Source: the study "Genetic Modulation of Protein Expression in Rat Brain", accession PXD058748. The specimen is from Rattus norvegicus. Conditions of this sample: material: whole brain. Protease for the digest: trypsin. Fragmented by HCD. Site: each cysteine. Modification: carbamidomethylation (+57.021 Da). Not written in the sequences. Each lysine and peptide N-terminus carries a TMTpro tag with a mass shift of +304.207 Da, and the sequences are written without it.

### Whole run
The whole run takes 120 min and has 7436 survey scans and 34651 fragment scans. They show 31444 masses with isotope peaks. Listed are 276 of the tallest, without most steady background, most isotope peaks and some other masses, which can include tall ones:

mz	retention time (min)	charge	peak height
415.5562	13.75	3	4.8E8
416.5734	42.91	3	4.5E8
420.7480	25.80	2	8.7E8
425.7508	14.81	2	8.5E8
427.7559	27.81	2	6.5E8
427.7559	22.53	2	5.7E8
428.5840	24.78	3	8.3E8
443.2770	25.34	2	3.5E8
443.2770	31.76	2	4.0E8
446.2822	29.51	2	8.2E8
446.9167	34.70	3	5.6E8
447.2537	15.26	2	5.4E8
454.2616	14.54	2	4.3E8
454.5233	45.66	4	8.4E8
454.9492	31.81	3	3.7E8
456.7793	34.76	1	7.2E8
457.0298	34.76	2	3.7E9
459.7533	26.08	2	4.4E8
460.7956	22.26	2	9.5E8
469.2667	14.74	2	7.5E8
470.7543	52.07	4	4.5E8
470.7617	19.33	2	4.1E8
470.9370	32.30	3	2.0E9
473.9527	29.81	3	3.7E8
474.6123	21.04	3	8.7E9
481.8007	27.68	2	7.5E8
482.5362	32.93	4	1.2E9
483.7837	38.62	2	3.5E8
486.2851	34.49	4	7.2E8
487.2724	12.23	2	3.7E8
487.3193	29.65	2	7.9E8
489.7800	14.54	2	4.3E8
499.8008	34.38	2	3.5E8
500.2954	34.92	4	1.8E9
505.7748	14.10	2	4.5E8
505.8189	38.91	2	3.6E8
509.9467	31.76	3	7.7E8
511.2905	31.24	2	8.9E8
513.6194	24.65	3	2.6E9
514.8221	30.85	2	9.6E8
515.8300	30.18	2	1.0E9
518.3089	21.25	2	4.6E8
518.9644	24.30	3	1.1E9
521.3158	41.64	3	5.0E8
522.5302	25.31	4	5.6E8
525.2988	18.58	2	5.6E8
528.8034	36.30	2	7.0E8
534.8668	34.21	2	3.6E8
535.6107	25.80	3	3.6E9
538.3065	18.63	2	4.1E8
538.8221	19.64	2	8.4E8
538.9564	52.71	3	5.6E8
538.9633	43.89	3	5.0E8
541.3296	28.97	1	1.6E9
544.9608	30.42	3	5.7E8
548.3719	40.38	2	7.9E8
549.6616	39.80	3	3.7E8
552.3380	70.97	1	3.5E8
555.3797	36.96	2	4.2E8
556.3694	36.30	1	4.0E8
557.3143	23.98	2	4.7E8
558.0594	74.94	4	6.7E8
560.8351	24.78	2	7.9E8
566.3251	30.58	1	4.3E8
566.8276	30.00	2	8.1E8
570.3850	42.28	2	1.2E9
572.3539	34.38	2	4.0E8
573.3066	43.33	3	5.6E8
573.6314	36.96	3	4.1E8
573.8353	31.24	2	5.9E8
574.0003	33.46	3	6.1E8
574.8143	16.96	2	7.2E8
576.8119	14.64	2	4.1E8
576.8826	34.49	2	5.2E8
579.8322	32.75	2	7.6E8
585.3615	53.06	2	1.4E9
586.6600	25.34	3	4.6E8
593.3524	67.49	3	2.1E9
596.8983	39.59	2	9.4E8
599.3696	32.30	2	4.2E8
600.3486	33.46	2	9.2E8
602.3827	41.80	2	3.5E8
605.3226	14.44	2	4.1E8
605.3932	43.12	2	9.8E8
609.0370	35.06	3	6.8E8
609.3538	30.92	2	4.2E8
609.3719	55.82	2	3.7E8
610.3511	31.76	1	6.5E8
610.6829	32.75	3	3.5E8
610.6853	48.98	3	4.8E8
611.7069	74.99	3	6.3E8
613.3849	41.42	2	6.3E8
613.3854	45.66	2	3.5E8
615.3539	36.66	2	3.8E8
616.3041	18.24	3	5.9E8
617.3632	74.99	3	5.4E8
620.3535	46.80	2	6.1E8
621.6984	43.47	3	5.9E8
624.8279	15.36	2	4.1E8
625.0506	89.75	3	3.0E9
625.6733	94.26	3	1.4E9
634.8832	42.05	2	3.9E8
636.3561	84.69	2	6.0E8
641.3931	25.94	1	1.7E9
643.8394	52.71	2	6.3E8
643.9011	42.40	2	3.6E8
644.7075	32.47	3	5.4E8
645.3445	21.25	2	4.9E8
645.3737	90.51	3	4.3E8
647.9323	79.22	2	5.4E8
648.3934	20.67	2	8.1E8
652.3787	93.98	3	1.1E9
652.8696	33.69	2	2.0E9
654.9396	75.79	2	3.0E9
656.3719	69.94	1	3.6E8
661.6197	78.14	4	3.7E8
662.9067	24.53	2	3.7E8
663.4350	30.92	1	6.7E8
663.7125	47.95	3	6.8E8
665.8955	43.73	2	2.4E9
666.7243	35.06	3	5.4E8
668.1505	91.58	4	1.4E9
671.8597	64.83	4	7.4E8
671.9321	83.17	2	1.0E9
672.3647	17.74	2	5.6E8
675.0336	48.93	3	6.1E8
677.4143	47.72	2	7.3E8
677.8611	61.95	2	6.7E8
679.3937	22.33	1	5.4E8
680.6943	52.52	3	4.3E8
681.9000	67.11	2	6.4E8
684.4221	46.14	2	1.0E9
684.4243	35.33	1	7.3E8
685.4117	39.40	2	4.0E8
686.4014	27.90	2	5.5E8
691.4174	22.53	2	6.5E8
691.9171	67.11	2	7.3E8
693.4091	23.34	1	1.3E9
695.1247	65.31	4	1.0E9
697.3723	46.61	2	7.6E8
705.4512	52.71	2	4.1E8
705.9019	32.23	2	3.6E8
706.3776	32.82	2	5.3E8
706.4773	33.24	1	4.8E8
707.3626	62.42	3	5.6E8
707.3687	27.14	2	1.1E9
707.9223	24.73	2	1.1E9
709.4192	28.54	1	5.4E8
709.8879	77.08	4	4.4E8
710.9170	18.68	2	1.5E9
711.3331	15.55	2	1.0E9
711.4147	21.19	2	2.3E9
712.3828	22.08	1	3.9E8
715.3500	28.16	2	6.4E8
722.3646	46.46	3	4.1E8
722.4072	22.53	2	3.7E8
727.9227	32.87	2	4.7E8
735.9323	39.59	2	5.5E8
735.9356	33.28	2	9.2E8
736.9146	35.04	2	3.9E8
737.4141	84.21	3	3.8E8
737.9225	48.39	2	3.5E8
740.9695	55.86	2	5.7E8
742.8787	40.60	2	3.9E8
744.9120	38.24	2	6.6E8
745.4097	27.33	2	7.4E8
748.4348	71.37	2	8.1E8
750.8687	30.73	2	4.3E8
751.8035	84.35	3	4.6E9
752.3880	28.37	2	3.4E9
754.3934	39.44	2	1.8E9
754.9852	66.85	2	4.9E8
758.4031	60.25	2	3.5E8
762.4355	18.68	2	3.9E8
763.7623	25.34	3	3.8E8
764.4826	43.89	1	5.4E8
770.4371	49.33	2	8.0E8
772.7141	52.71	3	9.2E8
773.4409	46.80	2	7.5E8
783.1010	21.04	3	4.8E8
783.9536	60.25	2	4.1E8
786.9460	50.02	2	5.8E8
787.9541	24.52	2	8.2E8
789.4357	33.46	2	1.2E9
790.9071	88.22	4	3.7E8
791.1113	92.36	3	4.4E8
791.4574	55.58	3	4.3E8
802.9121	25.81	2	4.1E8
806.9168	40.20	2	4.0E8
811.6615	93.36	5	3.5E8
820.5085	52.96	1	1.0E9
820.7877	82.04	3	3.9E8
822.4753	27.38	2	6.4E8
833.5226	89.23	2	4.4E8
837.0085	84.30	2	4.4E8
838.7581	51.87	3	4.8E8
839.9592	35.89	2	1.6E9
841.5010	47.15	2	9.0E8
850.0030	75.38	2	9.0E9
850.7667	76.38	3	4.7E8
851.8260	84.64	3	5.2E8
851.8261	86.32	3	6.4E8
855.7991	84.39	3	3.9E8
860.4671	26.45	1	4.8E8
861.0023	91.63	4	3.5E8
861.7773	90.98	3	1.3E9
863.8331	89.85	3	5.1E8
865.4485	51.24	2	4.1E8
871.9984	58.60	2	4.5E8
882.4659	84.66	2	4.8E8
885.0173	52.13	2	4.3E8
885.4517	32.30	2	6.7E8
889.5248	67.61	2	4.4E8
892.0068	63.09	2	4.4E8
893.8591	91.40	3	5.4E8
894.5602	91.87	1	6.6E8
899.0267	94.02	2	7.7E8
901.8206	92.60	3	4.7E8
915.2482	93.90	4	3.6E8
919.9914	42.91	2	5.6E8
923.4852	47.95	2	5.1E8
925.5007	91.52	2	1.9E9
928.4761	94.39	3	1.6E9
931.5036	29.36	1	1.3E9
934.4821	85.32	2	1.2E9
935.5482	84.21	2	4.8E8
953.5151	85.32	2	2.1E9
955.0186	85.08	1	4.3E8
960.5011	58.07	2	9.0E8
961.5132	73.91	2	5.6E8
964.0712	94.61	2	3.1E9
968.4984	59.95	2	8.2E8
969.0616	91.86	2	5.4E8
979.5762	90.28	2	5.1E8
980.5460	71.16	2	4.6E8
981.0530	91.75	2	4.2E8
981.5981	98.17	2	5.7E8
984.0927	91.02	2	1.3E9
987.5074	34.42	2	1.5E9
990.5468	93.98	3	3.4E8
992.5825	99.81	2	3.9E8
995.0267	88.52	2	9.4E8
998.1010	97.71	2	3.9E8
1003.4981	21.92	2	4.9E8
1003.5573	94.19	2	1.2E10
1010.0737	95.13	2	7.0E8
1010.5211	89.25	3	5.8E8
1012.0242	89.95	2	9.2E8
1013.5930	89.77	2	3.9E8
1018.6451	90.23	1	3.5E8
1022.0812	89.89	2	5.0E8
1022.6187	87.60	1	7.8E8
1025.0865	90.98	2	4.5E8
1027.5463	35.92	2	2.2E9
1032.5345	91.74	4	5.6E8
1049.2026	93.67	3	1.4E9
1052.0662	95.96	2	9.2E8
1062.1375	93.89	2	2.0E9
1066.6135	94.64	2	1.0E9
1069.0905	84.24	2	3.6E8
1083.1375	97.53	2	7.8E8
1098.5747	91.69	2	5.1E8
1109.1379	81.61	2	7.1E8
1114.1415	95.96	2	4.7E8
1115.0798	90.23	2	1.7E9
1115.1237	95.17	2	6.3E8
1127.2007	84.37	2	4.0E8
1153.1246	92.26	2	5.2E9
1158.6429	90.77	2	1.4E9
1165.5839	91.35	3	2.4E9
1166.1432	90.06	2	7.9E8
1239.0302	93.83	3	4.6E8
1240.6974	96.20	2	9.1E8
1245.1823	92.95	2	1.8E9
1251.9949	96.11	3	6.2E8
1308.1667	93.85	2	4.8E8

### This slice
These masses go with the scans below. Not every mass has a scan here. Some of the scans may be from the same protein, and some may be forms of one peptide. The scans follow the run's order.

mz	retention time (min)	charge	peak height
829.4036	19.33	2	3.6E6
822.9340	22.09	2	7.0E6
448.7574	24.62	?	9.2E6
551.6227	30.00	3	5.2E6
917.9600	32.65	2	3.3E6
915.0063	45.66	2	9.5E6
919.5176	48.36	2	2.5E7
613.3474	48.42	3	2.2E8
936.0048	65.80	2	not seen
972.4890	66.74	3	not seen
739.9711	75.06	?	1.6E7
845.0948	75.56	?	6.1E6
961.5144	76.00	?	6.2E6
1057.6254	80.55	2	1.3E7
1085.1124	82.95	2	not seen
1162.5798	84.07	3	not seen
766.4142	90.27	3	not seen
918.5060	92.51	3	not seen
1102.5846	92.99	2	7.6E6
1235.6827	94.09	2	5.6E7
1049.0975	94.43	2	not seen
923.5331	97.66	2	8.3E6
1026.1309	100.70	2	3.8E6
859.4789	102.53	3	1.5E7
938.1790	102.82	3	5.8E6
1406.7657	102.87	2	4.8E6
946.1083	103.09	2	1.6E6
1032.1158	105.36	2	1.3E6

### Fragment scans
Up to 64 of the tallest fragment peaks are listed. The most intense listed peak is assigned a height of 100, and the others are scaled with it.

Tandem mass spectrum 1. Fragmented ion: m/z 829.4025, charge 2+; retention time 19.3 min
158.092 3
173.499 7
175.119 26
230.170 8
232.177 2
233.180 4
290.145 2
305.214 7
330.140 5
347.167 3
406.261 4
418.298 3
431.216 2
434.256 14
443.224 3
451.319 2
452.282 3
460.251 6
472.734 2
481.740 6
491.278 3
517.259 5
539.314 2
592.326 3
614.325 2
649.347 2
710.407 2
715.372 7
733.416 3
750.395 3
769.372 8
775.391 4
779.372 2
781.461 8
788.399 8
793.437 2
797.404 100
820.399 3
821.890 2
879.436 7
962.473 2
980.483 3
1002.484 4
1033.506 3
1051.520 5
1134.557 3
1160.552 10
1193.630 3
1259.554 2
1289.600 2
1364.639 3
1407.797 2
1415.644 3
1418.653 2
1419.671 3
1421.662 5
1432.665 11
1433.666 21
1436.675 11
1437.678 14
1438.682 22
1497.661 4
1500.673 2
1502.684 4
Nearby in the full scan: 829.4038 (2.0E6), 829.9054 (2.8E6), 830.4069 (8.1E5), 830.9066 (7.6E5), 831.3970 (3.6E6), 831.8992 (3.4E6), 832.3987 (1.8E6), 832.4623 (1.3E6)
Leading candidate: EGTGTETAM[Oxidation]IGDR
Confidence: 99%
Protein: Peptidyl-prolyl cis-trans isomerase FKBP4 (Fkbp4, Q9QVC8)
Peak identities: y1-NH3 158.092, y1 175.119, y2 290.145, tag ion 305.214, y3-NH3 330.140, y3 347.167, a1 406.261, b1 434.256, y4-NH3 443.224, y4 460.251, b2 491.278, b3 592.326, y6-CH4SO 614.325, b4 649.347, y7-CH4SO 715.372, b5 750.395, y7 779.372, precursor-CH4SO²⁺ 797.404, precursor-H2O²⁺ 820.399, b6 879.436, b7-H2O 962.473, b7 980.483, y10-CH4SO 1002.484, b8-H2O 1033.506, b8 1051.520, b9-CH4SO 1134.557, y12-CH4SO 1160.552

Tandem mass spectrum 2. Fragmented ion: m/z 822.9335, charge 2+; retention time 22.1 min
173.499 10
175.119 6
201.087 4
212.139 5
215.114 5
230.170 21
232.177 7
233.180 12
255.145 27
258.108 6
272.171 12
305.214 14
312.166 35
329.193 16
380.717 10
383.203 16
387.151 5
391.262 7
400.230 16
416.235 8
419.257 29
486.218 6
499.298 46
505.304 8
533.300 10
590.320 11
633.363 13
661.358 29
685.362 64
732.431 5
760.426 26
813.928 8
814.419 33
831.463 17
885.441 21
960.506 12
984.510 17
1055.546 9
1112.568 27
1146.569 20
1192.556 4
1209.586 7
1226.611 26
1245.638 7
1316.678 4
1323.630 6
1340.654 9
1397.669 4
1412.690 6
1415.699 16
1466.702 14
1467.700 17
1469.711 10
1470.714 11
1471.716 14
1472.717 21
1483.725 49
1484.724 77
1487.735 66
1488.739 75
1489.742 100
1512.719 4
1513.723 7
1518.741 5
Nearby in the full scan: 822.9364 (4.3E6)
Leading candidate: NNGAVAEGEVAGPR
Confidence: 99%
Protein: Leucine rich repeat and Ig domain containing 2 (Lingo2, M0R752)
Peak identities: y1 175.119, AE internal 201.087, y2-NH3 255.145, AEG internal 258.108, y2 272.171, tag ion 305.214, y3-NH3 312.166, y3 329.193, y4-NH3 383.203, AEGE internal 387.151, a1 391.262, y4 400.230, b1 419.257, y5 499.298, a2 505.304, b2 533.300, b3 590.320, a4 633.363, b4 661.358, y7 685.362, a5 732.431, b5 760.426, precursor-H2O²⁺ 813.928, b6 831.463, y9 885.441, b7 960.506, y10 984.510, y11 1055.546, y12 1112.568, b9 1146.569, y13-NH3 1209.586, y13 1226.611, b10 1245.638, b11 1316.678

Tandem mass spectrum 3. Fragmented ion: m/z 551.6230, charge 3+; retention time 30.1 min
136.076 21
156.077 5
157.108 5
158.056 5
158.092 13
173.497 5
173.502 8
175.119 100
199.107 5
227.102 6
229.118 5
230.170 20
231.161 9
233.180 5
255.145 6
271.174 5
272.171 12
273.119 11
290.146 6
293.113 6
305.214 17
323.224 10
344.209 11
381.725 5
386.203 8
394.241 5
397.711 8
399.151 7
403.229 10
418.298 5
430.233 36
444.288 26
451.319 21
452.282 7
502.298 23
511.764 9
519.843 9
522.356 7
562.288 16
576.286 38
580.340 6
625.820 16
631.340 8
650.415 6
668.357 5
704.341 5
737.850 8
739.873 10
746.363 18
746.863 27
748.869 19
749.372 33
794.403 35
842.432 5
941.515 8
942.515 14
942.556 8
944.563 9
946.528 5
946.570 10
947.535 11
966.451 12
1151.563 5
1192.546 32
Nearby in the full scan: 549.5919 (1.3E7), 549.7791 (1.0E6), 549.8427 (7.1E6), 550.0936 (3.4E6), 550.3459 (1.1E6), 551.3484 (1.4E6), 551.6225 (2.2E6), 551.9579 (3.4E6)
Leading candidate: RPEGDYEVLDR
Confidence: 99%
Protein: Golgin B1 (Golgb1, G3V6A8)
Peak identities: immonium Y 136.076, y1-H2O 157.108, y1-NH3 158.092, y1 175.119, PE-CO internal 199.107, PE internal 227.102, EV internal 229.118, b1²⁺ 231.161, b2-NH3²⁺ 271.174, y2-NH3 273.119, y2 290.146, YE internal 293.113, tag ion 305.214, b3²⁺ 344.209, y3-NH3 386.203, PEGD internal 399.151, y3 403.229, b5²⁺ 430.233, y4 502.298, b6²⁺ 511.764, b7²⁺ 576.286, b8²⁺ 625.820, y5 631.340, b10²⁺ 739.873, y6 794.403, b5-NH3 842.432, y8 966.451, b7 1151.563, y10 1192.546

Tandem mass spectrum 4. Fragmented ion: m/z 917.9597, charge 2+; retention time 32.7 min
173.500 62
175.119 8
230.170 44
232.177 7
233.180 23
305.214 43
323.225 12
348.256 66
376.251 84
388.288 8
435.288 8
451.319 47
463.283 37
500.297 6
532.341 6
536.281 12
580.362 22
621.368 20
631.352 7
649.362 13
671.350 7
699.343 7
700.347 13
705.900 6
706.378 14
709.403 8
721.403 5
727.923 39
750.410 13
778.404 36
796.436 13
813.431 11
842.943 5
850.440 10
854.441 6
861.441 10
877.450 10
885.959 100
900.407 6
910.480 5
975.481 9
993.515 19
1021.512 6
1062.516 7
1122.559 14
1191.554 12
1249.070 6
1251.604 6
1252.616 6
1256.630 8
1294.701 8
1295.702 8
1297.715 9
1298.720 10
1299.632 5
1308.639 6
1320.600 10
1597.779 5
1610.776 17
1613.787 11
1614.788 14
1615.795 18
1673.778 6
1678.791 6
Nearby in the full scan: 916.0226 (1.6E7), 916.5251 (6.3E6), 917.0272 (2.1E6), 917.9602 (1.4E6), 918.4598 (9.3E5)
Leading candidate: ASWEM[Oxidation]NSEEK
Confidence: 99%
Protein: Peptidyl-prolyl cis-trans isomerase FKBP4 (Fkbp4, Q9QVC8)
Peak identities: tag ion 305.214, a1 348.256, b1 376.251, a2 435.288, y1 451.319, b2 463.283, y2 580.362, a3 621.368, b3-H2O 631.352, b3 649.362, y3 709.403, a4 750.410, b4 778.404, y4 796.436, b5-CH4SO 861.441, precursor-CH4SO²⁺ 885.959, y5 910.480, b6-CH4SO 975.481, y6-CH4SO 993.515, b7-CH4SO 1062.516, y7-CH4SO 1122.559, b8-CH4SO 1191.554, y8-CH4SO 1308.639, b9-CH4SO 1320.600

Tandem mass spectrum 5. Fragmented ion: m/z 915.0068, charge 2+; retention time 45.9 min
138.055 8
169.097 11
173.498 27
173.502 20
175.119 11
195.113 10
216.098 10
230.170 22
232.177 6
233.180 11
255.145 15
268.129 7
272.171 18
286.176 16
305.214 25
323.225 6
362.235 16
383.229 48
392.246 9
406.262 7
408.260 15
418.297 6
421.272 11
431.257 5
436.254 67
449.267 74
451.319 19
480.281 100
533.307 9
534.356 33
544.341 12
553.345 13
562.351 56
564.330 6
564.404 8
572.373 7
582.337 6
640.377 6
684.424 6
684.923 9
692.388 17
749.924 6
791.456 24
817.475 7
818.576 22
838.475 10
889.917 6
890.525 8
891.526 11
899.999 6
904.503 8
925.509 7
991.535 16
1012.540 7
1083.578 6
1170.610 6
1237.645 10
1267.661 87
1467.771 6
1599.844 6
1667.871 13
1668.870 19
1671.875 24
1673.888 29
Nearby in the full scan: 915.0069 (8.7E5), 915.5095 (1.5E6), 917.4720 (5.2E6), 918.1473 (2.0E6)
Leading candidate: GSIPSASSPTSPALPR
Confidence: 99%
Protein: SH3 and multiple ankyrin repeat domains protein 1 (Shank1, Q9WV48)
Peak identities: y1 175.119, y2-NH3 255.145, y2 272.171, tag ion 305.214, b1 362.235, a2 421.272, b2-H2O 431.257, b2 449.267, a3 534.356, b3-H2O 544.341, y5 553.345, b3 562.351, y6 640.377, b6 817.475, y8 838.475, b7 904.503, y9 925.509, b8 991.535, y10 1012.540, y11 1083.578, y12 1170.610, y13 1267.661, y15 1467.771

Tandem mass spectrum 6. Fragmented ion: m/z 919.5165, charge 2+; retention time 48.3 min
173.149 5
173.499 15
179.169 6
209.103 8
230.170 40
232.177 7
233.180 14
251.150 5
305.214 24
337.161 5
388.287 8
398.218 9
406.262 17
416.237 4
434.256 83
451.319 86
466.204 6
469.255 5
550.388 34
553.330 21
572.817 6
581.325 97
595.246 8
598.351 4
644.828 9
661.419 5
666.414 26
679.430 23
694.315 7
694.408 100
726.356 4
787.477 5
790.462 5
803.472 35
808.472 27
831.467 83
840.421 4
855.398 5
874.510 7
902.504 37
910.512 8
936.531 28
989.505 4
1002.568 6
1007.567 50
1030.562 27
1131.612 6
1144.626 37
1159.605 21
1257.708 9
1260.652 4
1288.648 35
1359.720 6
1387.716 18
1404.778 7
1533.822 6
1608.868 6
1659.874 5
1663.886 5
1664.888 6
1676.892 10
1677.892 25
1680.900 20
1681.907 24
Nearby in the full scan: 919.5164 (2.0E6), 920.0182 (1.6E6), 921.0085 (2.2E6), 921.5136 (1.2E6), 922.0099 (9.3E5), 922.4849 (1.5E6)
Leading candidate: EFLHAQEEVK
Confidence: 99%
Protein: 26S proteasome regulatory subunit 6B (Psmc4, Q63570)
Peak identities: HA internal 209.103, LH internal 251.150, tag ion 305.214, HAQ internal 337.161, FLH internal 398.218, a1 406.262, b1 434.256, y1 451.319, HAQE internal 466.204, FLHA internal 469.255, y2 550.388, a2 553.330, y7²⁺ 572.817, b2 581.325, b8²⁺ 644.828, y3-H2O 661.419, a3 666.414, y3 679.430, b3 694.408, y4-H2O 790.462, a4 803.472, y4 808.472, b4 831.467, a5 874.510, b5 902.504, precursor-H2O²⁺ 910.512, y5 936.531, a6 1002.568, y6 1007.567, b6 1030.562, a7 1131.612, y7 1144.626, b7 1159.605, y8 1257.708, a8 1260.652, b8 1288.648, a9 1359.720, b9 1387.716, y9 1404.778

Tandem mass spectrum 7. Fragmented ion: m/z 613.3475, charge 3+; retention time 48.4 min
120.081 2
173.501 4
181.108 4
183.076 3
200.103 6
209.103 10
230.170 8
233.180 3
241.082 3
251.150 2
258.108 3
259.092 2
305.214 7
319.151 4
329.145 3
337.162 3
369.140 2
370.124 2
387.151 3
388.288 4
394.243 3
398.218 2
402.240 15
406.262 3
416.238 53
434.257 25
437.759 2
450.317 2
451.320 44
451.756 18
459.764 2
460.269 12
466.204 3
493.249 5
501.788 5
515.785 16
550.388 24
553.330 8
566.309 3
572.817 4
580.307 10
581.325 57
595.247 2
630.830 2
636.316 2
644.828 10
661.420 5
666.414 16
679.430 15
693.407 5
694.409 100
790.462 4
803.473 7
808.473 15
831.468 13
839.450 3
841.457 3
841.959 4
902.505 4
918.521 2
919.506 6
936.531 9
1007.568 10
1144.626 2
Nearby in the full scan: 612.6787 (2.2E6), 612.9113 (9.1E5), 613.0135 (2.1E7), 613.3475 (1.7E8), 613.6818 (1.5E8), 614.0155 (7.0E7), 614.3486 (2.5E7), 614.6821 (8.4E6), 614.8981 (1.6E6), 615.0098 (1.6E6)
The same neutral mass as scan 6, in a different charge state and at about the same time. Shared peaks include scan 6's y1, y2, y3, y4, y5, y6, y7 and y7²⁺.
Leading candidate: EFLHAQEEVK
Confidence: 99%
Protein: 26S proteasome regulatory subunit 6B (Psmc4, Q63570)
Peak identities: immonium F 120.081, HA-CO internal 181.108, AQ internal 200.103, HA internal 209.103, EE-H2O internal 241.082, LH internal 251.150, QE internal 258.108, EE internal 259.092, tag ion 305.214, AQE internal 329.145, HAQ internal 337.162, QEE-H2O internal 369.140, QEE internal 387.151, FLH internal 398.218, a1 406.262, b4²⁺ 416.238, b1 434.257, y1 451.320, b5²⁺ 451.756, y5-H2O²⁺ 459.764, HAQE internal 466.204, b6²⁺ 515.785, y2 550.388, a2 553.330, y7²⁺ 572.817, b7²⁺ 580.307, b2 581.325, b8-NH3²⁺ 636.316, b8²⁺ 644.828, y3-H2O 661.420, a3 666.414, y3 679.430, b3 694.409, y4-H2O 790.462, a4 803.473, y4 808.473, b4 831.468, b5 902.505, y5-H2O 918.521, y5-NH3 919.506, y5 936.531, y6 1007.568, y7 1144.626

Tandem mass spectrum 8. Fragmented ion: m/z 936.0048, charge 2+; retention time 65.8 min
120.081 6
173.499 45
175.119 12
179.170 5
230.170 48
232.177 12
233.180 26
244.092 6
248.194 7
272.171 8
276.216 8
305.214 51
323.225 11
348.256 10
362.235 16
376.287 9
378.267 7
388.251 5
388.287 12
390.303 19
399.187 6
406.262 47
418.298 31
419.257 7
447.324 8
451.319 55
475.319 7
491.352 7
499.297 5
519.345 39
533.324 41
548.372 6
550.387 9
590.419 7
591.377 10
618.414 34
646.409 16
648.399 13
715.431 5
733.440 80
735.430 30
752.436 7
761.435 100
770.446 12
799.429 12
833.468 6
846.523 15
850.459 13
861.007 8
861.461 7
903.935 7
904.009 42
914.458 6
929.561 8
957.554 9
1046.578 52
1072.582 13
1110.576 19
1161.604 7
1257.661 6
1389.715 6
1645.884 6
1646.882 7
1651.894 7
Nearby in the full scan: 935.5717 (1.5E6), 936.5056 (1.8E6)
Leading candidate: LDLDPVDSGGM[Oxidation]K
Confidence: 99%
Protein: Uncharacterized protein C6orf47 homolog (G4, Q6MG51)
Peak identities: tag ion 305.214, a1 390.303, PVDS internal 399.187, b1 418.298, y1 451.319, b2 533.324, y3-CH4SO 591.377, a3 618.414, b3 646.409, y4-CH4SO 648.399, a4 733.440, y5-CH4SO 735.430, b4 761.435, y5 799.429, y6-CH4SO 850.459, precursor-CH4SO²⁺ 904.009, y6 914.458, a6 929.561, b6 957.554, y8-CH4SO 1046.578, b7 1072.582, y8 1110.576, y9-CH4SO 1161.604, y11-CH4SO 1389.715

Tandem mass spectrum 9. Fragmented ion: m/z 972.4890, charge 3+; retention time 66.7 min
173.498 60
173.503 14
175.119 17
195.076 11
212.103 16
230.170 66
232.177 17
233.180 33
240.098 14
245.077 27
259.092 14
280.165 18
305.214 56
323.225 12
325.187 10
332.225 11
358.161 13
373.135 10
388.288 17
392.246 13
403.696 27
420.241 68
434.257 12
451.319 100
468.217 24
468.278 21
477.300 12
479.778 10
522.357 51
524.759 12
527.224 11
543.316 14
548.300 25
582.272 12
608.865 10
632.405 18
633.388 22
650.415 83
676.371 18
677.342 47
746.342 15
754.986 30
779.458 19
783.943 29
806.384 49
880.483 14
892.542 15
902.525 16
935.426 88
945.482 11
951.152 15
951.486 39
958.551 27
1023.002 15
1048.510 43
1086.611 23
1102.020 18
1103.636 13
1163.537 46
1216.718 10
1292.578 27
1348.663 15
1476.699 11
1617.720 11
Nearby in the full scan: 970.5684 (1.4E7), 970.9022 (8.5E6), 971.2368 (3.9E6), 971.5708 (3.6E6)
Leading candidate: DQEEELDEQAGSIQM[Oxidation]LEQAK
Confidence: 99%
Protein: Unconventional myosin-XVIIIa (Myo18a, D3ZFD0)
Peak identities: DE internal 245.077, EE internal 259.092, tag ion 305.214, ELD internal 358.161, DEQ internal 373.135, a1 392.246, b1 420.241, y1 451.319, y2 522.357, b2 548.300, y3-H2O 632.405, y3-NH3 633.388, y3 650.415, b3 677.342, y4 779.458, b4 806.384, y5 892.542, b5 935.426, precursor-CH4SO³⁺ 951.152, precursor-CH4SO³⁺ iso1 951.486, b6 1048.510, y7-CH4SO 1103.636, b7 1163.537, y8-CH4SO 1216.718, b8 1292.578, b12-H2O 1617.720

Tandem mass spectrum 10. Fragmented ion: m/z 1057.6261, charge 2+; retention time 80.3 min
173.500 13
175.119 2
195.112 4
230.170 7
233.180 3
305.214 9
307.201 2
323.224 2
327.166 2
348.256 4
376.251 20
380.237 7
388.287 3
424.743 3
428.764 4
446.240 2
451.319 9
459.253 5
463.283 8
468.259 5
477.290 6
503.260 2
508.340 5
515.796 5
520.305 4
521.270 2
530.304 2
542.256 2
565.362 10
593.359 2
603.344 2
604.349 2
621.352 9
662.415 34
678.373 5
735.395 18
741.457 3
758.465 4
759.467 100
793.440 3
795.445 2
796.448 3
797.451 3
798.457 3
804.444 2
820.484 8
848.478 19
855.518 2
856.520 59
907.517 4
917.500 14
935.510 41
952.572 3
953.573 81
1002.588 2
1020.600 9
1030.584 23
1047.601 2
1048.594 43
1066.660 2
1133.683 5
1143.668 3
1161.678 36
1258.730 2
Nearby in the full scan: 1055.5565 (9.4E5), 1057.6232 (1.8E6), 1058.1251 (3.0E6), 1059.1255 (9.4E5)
Leading candidate: ASGTGGLSLLPPPPGGK
Confidence: 99%
Protein: Adaptin ear-binding coat-associated protein 1 (Necap1, P69682)
Peak identities: PP internal 195.112, tag ion 305.214, a1 348.256, b1 376.251, PPPPG internal 446.240, y1 451.319, b2 463.283, PPPPGG internal 503.260, y2 508.340, b3 520.305, y3 565.362, a4 593.359, b4-H2O 603.344, b4 621.352, y4 662.415, b5 678.373, b6 735.395, y5 759.467, a7 820.484, b7 848.478, y6 856.520, a8 907.517, b8-H2O 917.500, b8 935.510, y7 953.573, a9 1020.600, b9-H2O 1030.584, b9 1048.594, y8 1066.660, a10 1133.683, b10-H2O 1143.668, b10 1161.678, b11 1258.730

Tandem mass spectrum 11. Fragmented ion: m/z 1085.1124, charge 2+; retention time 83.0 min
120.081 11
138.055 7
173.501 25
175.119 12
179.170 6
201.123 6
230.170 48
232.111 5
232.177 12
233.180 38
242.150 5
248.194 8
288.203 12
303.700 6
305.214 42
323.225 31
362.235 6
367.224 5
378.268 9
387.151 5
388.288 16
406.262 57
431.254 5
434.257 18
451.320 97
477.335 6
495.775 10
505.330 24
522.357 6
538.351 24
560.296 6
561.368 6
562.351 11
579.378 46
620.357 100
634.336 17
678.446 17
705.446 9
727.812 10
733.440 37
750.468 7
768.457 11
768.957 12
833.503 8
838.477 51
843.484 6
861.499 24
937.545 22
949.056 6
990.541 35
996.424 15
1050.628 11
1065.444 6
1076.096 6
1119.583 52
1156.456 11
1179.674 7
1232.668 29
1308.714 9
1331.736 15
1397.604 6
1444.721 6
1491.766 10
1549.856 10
Leading candidate: TVDLQEELVCVQK
Confidence: 90%
Protein: Golgin B1 (Golgb1, G3V6A8)
Peak identities: LQ internal 242.150, tag ion 305.214, a1 378.268, QEE internal 387.151, b1 406.262, y1 451.320, a2 477.335, b2 505.330, y2-H2O 561.368, y2-NH3 562.351, y2 579.378, b3 620.357, y3 678.446, a4 705.446, b4 733.440, a5 833.503, y4 838.477, b5-H2O 843.484, b5 861.499, y5 937.545, b6 990.541, y6 1050.628, precursor-H2O²⁺ 1076.096, b7 1119.583, y7 1179.674, b8 1232.668, y8 1308.714, b9 1331.736, b10 1491.766, y10 1549.856

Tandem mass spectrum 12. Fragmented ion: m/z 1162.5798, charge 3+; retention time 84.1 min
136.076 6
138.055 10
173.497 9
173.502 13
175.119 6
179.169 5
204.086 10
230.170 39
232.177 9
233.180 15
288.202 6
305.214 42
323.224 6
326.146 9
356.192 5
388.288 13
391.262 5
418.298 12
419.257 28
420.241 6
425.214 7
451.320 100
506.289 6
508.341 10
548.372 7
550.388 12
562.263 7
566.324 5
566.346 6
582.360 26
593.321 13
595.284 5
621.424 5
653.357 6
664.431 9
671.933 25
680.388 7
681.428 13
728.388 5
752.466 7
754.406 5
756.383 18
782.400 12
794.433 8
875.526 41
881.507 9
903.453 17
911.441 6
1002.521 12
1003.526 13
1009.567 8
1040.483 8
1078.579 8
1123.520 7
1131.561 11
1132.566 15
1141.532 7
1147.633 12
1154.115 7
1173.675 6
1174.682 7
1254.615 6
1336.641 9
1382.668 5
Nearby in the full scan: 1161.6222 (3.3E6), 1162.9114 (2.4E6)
Leading candidate: NFSEEETLQQLNQLNSCHQEAVMK
Confidence: 99%
Protein: COMM domain containing 8 (Commd8, B0K015)
Peak identities: tag ion 305.214, QLN internal 356.192, a1 391.262, b1 419.257, y1 451.320, b2 566.324, y2 582.360, b3 653.357, y3 681.428, y4 752.466, a4 754.406, b4 782.400, y5 881.507, b5 911.441, y6 1009.567, b6 1040.483, b7-H2O 1123.520, b7 1141.532, b8 1254.615, b9 1382.668

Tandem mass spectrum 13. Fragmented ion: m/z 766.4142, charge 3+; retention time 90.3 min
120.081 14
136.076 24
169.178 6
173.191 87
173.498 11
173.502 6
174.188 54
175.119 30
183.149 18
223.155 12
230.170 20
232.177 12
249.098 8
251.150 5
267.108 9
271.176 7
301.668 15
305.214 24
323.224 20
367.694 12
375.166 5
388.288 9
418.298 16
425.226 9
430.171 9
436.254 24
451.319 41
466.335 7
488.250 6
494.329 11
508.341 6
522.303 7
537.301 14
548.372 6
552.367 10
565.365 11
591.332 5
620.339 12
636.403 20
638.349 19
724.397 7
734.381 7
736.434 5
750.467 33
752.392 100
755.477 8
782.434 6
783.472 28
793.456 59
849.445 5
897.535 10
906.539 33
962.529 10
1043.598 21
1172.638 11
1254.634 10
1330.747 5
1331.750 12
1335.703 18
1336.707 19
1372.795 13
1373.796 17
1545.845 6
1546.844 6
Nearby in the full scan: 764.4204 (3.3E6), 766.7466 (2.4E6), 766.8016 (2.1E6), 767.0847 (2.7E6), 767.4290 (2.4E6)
Leading candidate: MTTNPIYEHIGYATLLR
Confidence: 99%
Protein: Chimaerin (Chn2, A6K0U4)
Peak identities: immonium Y 136.076, y1 175.119, y2-NH3 271.176, tag ion 305.214, YEH internal 430.171, b1 436.254, NPIY internal 488.250, y9²⁺ 522.303, b2 537.301, b3-H2O 620.339, b3 638.349, a4 724.397, b4-H2O 734.381, y6 736.434, b4 752.392, y7 793.456, b5 849.445, y8 906.539, b6 962.529, y9 1043.598, y10 1172.638, b8 1254.634, y11 1335.703, y11 iso1 1336.707, y13 1545.845, y13 iso1 1546.844

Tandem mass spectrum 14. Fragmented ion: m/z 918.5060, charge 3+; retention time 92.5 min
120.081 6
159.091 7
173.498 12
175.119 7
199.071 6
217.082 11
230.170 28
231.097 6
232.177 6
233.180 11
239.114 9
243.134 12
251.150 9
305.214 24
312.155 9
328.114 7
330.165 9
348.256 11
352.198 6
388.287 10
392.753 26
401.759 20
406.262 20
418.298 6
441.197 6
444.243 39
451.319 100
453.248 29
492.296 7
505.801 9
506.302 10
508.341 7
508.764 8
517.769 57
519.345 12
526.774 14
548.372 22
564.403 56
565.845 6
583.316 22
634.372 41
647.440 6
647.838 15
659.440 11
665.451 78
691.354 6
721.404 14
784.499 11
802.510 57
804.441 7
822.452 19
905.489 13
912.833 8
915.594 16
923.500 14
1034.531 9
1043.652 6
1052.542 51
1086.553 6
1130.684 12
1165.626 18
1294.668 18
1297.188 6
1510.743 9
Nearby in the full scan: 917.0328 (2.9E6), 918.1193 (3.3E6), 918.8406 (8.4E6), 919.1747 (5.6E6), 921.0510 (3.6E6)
Leading candidate: TLDSTTELESELSQLHTIK
Confidence: 99%
Protein: Thyroid hormone receptor interactor 11 (Trip11, A0A8I5ZKA2)
Peak identities: ES-H2O internal 199.071, ES internal 217.082, TE internal 231.097, HT internal 239.114, EL internal 243.134, LH internal 251.150, tag ion 305.214, LES-H2O internal 312.155, LES internal 330.165, LHT internal 352.198, y4-H2O²⁺ 392.753, y4²⁺ 401.759, b1 406.262, y1 451.319, b2 519.345, y2 564.403, y7²⁺ 565.845, b3 634.372, y3-H2O 647.440, y3 665.451, b4 721.404, y4-H2O 784.499, y4 802.510, b5-H2O 804.441, b5 822.452, b6-H2O 905.489, precursor-NH3³⁺ 912.833, y5 915.594, b6 923.500, b7-H2O 1034.531, y6 1043.652, b7 1052.542, b17-H2O²⁺ 1086.553, y7 1130.684, b8 1165.626, b9 1294.668, b11 1510.743

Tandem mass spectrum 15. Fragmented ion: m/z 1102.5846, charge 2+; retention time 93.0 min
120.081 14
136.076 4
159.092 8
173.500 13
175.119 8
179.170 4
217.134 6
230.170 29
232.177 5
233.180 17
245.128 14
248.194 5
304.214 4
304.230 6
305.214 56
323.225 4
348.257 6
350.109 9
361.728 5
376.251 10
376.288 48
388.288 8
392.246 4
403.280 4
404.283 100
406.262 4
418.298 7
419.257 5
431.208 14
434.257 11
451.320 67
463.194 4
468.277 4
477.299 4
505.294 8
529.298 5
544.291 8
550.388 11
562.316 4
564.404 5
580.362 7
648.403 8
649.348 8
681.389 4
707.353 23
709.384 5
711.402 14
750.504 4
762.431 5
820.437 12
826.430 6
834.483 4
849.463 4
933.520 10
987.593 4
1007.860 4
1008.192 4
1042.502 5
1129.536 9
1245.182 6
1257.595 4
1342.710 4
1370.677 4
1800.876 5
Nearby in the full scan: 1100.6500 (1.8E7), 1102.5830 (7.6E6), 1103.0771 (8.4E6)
Leading candidate: VPFWLQSSEDMEK
Confidence: 99%
Protein: Oxysterol-binding protein (Osbpl3, D3ZHZ3)
Peak identities: immonium F 120.081, immonium W 159.092, PF-CO internal 217.134, PF internal 245.128, tag ion 305.214, a1 376.288, b1 404.283, PFW internal 431.208, y1 451.320, PFWL internal 544.291, y2 580.362, b3 648.403, y3 711.402, y4 826.430, b4 834.483, y6 1042.502, y7 1129.536, y8 1257.595, y9 1370.677, y12 1800.876

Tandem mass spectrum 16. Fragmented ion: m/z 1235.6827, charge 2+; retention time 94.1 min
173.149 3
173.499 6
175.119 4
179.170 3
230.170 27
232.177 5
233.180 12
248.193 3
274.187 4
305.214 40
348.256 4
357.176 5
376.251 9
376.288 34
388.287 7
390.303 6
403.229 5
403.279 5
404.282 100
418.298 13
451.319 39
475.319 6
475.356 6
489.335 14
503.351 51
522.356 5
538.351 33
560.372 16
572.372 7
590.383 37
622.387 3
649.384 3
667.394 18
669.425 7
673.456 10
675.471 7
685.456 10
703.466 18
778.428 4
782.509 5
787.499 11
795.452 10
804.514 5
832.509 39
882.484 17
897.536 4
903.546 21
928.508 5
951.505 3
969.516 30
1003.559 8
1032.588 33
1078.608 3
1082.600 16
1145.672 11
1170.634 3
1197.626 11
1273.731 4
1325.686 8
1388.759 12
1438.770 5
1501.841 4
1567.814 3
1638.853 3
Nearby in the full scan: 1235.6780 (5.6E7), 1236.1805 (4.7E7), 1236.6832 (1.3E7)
Leading candidate: VVSLEAELQDISSQESK
Confidence: 99%
Protein: Unconventional myosin-XVIIIa (Myo18a, D3ZFD0)
Peak identities: tag ion 305.214, LQD internal 357.176, a1 376.288, b1 404.282, y1 451.319, a2 475.356, b2 503.351, y2 538.351, b3-H2O 572.372, b3 590.383, y3-H2O 649.384, y3 667.394, a4 675.471, b4-H2O 685.456, b4 703.466, y4-NH3 778.428, y4 795.452, a5 804.514, b5 832.509, y5 882.484, b6 903.546, y6-H2O 951.505, y6 969.516, b7 1032.588, y7 1082.600, b8 1145.672, y8 1197.626, b9 1273.731, y9 1325.686, b10 1388.759, y10 1438.770, b11 1501.841, y11 1567.814, y12 1638.853
Likely interfering peptide: LAALNPESNTSGLDIFAK, charge 2, m/z 1235.19; its peaks: b2 489.335, y2 522.356, b3 560.372, y3 669.425, b4 673.456, y4 782.509, b5 787.499, y5 897.536

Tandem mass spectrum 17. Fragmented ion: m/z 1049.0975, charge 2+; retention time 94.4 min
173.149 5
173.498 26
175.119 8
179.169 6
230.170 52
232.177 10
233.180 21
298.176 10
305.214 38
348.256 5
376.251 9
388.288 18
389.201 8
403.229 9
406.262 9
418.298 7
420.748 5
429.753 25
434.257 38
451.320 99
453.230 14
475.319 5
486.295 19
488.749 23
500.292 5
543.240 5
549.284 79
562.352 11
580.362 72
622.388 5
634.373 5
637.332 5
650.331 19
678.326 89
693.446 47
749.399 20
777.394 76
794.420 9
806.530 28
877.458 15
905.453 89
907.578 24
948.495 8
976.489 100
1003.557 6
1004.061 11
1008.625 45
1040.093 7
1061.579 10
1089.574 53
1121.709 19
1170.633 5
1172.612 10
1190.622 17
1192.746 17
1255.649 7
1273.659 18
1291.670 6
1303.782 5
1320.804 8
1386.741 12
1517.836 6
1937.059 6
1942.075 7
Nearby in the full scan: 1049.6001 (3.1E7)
Leading candidate: EDEVQAITTLIEK
Confidence: 99%
Protein: Coiled-coil domain-containing protein 43 (Ccdc43, Q5BK07)
Peak identities: tag ion 305.214, a1 406.262, b1 434.257, y1 451.320, b2 549.284, y2-H2O 562.352, y2 580.362, a3 650.331, b3 678.326, y3 693.446, a4 749.399, b4 777.394, y4 806.530, a5 877.458, b5 905.453, y5 907.578, a6 948.495, b6 976.489, y6 1008.625, precursor-H2O²⁺ 1040.093, a7 1061.579, b7 1089.574, y7 1121.709, b8-H2O 1172.612, b8 1190.622, y8 1192.746, b9-H2O 1273.659, b9 1291.670, y9-NH3 1303.782, y9 1320.804, b10-H2O 1386.741, b11 1517.836

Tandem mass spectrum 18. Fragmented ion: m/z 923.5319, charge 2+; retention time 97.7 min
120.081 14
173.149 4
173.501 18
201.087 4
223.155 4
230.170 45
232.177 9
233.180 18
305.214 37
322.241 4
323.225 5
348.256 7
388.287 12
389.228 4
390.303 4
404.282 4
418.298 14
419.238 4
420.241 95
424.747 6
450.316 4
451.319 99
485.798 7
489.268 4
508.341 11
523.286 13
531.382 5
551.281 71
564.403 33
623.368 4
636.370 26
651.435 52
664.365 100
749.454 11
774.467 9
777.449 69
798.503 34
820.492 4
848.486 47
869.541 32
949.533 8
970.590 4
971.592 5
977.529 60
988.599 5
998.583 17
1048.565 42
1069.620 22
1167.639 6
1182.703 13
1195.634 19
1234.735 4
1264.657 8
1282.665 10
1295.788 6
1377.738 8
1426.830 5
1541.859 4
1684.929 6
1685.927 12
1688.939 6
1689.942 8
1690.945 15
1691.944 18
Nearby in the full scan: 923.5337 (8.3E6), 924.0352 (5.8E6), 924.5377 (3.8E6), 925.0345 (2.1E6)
Leading candidate: DMLLAEAFSLK
Confidence: 99%
Protein: Unconventional myosin-XVIIIa (Myo18a, D3ZFD0)
Peak identities: immonium F 120.081, AE internal 201.087, tag ion 305.214, b1 420.241, y1 451.319, a2 523.286, b2 551.281, y2 564.403, a3 636.370, y3 651.435, b3 664.365, a4 749.454, b4 777.449, y4 798.503, a5 820.492, b5 848.486, y5 869.541, a6 949.533, b6 977.529, y6 998.583, b7 1048.565, y7 1069.620, a8 1167.639, y8 1182.703, b8 1195.634, b9-H2O 1264.657, b9 1282.665, y9 1295.788, b10-H2O 1377.738, y10 1426.830

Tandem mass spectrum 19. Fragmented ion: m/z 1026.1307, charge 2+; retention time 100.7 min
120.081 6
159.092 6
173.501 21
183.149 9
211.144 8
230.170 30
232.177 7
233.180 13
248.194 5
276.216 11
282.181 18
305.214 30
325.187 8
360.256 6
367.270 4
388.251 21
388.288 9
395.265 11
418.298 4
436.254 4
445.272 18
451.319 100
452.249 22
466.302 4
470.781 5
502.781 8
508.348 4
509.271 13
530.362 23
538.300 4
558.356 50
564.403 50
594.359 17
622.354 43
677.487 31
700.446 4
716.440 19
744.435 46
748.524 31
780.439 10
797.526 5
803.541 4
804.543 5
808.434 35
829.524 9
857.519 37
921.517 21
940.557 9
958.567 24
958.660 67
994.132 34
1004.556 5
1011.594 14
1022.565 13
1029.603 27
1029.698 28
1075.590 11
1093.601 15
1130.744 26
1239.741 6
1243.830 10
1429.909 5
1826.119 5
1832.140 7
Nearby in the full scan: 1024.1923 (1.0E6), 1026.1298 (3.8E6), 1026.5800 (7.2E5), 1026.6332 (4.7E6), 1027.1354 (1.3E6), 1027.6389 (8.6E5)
Leading candidate: M[Oxidation]GLWITAPIALLK
Confidence: 99%
Protein: CDP-diacylglycerol--inositol 3-phosphatidyltransferase (Cdipt, P70500)
Peak identities: immonium W 159.092, PI-CO internal 183.149, PI internal 211.144, API internal 282.181, tag ion 305.214, PIAL internal 395.265, b2-CH4SO 445.272, y1 451.319, b1 452.249, PIALL internal 508.348, b2 509.271, b3-CH4SO 558.356, y2 564.403, a3 594.359, b3 622.354, y3 677.487, b4-CH4SO 744.435, y4 748.524, a4 780.439, b4 808.434, b5-CH4SO 857.519, b5 921.517, b6-CH4SO 958.567, y6 958.660, precursor-CH4SO²⁺ 994.132, b6-H2O 1004.556, b6 1022.565, b7-CH4SO 1029.603, y7 1029.698, b7-H2O 1075.590, b7 1093.601, y8 1130.744, b9-CH4SO 1239.741, y9 1243.830, y10 1429.909

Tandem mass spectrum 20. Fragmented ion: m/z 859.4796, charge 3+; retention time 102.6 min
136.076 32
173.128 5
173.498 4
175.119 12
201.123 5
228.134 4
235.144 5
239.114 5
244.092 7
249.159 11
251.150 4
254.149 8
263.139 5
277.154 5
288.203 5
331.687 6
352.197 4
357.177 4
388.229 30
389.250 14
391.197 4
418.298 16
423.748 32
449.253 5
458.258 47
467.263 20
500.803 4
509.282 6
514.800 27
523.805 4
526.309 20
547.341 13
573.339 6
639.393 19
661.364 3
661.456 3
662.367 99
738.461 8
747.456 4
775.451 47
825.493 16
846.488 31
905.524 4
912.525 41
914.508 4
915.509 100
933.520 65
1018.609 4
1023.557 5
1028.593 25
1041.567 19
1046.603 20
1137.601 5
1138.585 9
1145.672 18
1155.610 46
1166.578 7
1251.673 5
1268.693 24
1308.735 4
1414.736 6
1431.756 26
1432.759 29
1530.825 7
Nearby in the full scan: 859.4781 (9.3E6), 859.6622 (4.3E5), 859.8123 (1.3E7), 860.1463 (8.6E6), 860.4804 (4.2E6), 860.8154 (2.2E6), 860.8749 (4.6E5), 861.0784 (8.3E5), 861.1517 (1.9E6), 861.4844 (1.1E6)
Leading candidate: LEDLASLVYLNESSVLHTLR
Confidence: 99%
Protein: Unconventional myosin-XVIIIa (Myo18a, D3ZFD0)
Peak identities: immonium Y 136.076, SL-CO internal 173.128, y1 175.119, SL internal 201.123, LN internal 228.134, VY-CO internal 235.144, HT internal 239.114, NE internal 244.092, YL-CO internal 249.159, LH internal 251.150, VY internal 263.139, YL internal 277.154, y2 288.203, LHT internal 352.197, LNE internal 357.177, y3 389.250, YLN internal 391.197, b1 418.298, y4-NH3 509.282, y4 526.309, b2 547.341, y5 639.393, b3 662.367, y6 738.461, a4 747.456, b4 775.451, y7 825.493, b5 846.488, a6 905.524, y8 912.525, b6-H2O 915.509, b6 933.520, a7 1018.609, y9-H2O 1023.557, b7-H2O 1028.593, y9 1041.567, b7 1046.603, y10-H2O 1137.601, y10-NH3 1138.585, b8 1145.672, y10 1155.610, y11-NH3 1251.673, y11 1268.693, b9 1308.735, y12-NH3 1414.736, y12 1431.756, y12 iso1 1432.759, y13 1530.825

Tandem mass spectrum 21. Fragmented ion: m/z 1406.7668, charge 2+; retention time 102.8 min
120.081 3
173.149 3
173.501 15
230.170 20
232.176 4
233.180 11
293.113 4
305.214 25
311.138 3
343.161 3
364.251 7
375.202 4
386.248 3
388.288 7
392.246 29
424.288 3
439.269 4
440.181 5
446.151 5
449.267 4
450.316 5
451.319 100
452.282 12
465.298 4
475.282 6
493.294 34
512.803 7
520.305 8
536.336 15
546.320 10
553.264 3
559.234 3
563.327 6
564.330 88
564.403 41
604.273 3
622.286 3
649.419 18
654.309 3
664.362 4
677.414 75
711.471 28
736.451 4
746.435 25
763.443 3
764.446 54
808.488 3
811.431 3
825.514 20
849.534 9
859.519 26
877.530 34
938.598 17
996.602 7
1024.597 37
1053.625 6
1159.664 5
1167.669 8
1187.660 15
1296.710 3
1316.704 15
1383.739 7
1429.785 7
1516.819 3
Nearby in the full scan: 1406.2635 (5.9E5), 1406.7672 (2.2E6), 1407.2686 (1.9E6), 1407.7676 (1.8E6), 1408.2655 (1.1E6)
Leading candidate: STAISLFYELSENDLNFIK
Confidence: 99%
Protein: Elongation factor 2 (Eef2, P05197)
Peak identities: immonium F 120.081, YE internal 293.113, tag ion 305.214, FY internal 311.138, NDL internal 343.161, a1 364.251, LNF internal 375.202, b1 392.246, FYE internal 440.181, SEND internal 446.151, y1 451.319, a2 465.298, b2-H2O 475.282, b2 493.294, a3 536.336, b3-H2O 546.320, LFYE internal 553.264, b3 564.330, y2 564.403, a4 649.419, b4 677.414, y3 711.471, a5 736.451, b5-H2O 746.435, b5 764.446, y4-NH3 808.488, y4 825.514, a6 849.534, b6-H2O 859.519, b6 877.530, y5 938.598, a7 996.602, b7 1024.597, y6 1053.625, a8 1159.664, y7 1167.669, b8 1187.660, y8 1296.710, b9 1316.704, y9 1383.739, b10 1429.785, b11 1516.819

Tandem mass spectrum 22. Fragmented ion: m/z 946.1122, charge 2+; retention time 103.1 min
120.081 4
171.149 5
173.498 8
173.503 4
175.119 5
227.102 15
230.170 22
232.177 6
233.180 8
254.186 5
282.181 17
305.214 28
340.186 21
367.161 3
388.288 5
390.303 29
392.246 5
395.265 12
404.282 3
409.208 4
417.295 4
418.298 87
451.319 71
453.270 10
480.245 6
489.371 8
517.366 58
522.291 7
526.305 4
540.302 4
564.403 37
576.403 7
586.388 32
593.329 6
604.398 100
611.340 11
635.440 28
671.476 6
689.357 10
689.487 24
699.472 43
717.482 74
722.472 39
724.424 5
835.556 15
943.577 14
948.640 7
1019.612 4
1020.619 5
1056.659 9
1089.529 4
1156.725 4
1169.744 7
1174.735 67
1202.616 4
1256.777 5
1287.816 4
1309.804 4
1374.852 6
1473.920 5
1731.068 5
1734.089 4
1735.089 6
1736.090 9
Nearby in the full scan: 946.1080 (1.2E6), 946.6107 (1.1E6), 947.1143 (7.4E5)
Leading candidate: LVSIPELLSAIK
Confidence: 99%
Protein: ubiquitinyl hydrolase 1 (Usp24, A0A8I6A2B7)
Peak identities: PE internal 227.102, tag ion 305.214, IPE internal 340.186, a1 390.303, b1 418.298, y1 451.319, IPEL internal 453.270, a2 489.371, b2 517.366, PELLS internal 540.302, y2 564.403, a3 576.403, b3-H2O 586.388, b3 604.398, PELLSA internal 611.340, y3 635.440, a4 689.487, b4-H2O 699.472, b4 717.482, y4 722.472, y5 835.556, b6 943.577, y6 948.640, b7 1056.659, y8-H2O 1156.725, b8 1169.744, y8 1174.735, b9 1256.777, y9 1287.816, b10-H2O 1309.804, y10 1374.852, y11 1473.920

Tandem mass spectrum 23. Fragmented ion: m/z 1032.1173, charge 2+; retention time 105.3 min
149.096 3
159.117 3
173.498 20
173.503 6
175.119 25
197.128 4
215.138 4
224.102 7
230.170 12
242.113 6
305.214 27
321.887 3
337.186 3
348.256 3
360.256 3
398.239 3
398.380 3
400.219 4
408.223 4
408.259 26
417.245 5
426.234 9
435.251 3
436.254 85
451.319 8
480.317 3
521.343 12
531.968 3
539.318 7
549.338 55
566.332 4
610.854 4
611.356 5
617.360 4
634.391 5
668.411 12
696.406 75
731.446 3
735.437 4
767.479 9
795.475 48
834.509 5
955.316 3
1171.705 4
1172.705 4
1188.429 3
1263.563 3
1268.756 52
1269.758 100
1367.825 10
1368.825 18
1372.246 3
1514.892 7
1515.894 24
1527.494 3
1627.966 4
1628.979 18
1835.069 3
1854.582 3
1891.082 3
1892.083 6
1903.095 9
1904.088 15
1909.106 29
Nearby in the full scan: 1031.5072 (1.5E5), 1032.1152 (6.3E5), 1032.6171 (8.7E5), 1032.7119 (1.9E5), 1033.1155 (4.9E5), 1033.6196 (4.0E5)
Leading candidate: MIFVPGSIALLTVLER
Confidence: 99%
Protein: Estradiol 17-beta-dehydrogenase 11 (Hsd17b11, Q6AYS8)
Peak identities: y1 175.119, VP internal 197.128, LT internal 215.138, PGS-H2O internal 224.102, PGS internal 242.113, tag ion 305.214, y3-NH3 400.219, a1 408.259, y3 417.245, PGSIA internal 426.234, b1 436.254, a2 521.343, PGSIAL internal 539.318, b2 549.338, y5 617.360, a3 668.411, b3 696.406, a4 767.479, b4 795.475, y11 1171.705, y11 iso1 1172.705, y12 1268.756, y13 1367.825, y14 1514.892, y15 1627.966, b13-H2O 1628.979

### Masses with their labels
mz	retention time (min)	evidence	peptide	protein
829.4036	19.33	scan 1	EGTGTETAM[Oxidation]IGDR	Fkbp4
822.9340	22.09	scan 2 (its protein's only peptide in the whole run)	NNGAVAEGEVAGPR	Lingo2 (rests on one peptide)
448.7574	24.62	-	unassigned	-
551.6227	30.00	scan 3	RPEGDYEVLDR	Golgb1
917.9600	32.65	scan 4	ASWEM[Oxidation]NSEEK	Fkbp4
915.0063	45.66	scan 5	GSIPSASSPTSPALPR	Shank1
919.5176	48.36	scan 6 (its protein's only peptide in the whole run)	EFLHAQEEVK	Psmc4 (rests on one peptide)
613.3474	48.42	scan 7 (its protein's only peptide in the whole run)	EFLHAQEEVK	Psmc4 (rests on one peptide)
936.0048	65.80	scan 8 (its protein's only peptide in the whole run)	LDLDPVDSGGM[Oxidation]K	G4 (rests on one peptide)
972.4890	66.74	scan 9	DQEEELDEQAGSIQM[Oxidation]LEQAK	Myo18a
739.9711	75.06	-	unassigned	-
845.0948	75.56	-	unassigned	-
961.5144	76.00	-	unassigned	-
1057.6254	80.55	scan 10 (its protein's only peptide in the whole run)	ASGTGGLSLLPPPPGGK	Necap1 (rests on one peptide)
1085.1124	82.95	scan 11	TVDLQEELVCVQK	Golgb1
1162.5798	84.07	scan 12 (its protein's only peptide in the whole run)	NFSEEETLQQLNQLNSCHQEAVMK	Commd8 (rests on one peptide)
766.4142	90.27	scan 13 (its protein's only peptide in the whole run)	MTTNPIYEHIGYATLLR	Chn2 (rests on one peptide)
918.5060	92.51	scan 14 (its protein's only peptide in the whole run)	TLDSTTELESELSQLHTIK	Trip11 (rests on one peptide)
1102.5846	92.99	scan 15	VPFWLQSSEDMEK	Osbpl3
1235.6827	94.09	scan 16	VVSLEAELQDISSQESK	Myo18a
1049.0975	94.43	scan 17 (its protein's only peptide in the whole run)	EDEVQAITTLIEK	Ccdc43 (rests on one peptide)
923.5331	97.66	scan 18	DMLLAEAFSLK	Myo18a
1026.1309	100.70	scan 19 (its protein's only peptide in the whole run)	M[Oxidation]GLWITAPIALLK	Cdipt (rests on one peptide)
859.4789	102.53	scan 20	LEDLASLVYLNESSVLHTLR	Myo18a
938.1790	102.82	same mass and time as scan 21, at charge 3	STAISLFYELSENDLNFIK	Eef2
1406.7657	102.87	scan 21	STAISLFYELSENDLNFIK	Eef2
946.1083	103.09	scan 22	LVSIPELLSAIK	Usp24
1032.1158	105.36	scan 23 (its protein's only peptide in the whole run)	MIFVPGSIALLTVLER	Hsd17b11 (rests on one peptide)

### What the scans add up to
- Scans 1 and 4: 2 peptides of Peptidyl-prolyl cis-trans isomerase FKBP4 (Fkbp4, Q9QVC8). These scans cover residues 40-52 and 257-266 of its 458 residues.
- Scans 3 and 11: 2 peptides of Golgin B1 (Golgb1, G3V6A8). These scans cover residues 585-595 and 2625-2637 of its 3228 residues.
- Scans 9, 16, 18 and 20: 4 peptides of Unconventional myosin-XVIIIa (Myo18a, D3ZFD0). These scans cover residues 407-426, 1479-1489, 1506-1522 and 1543-1562 of its 2044 residues.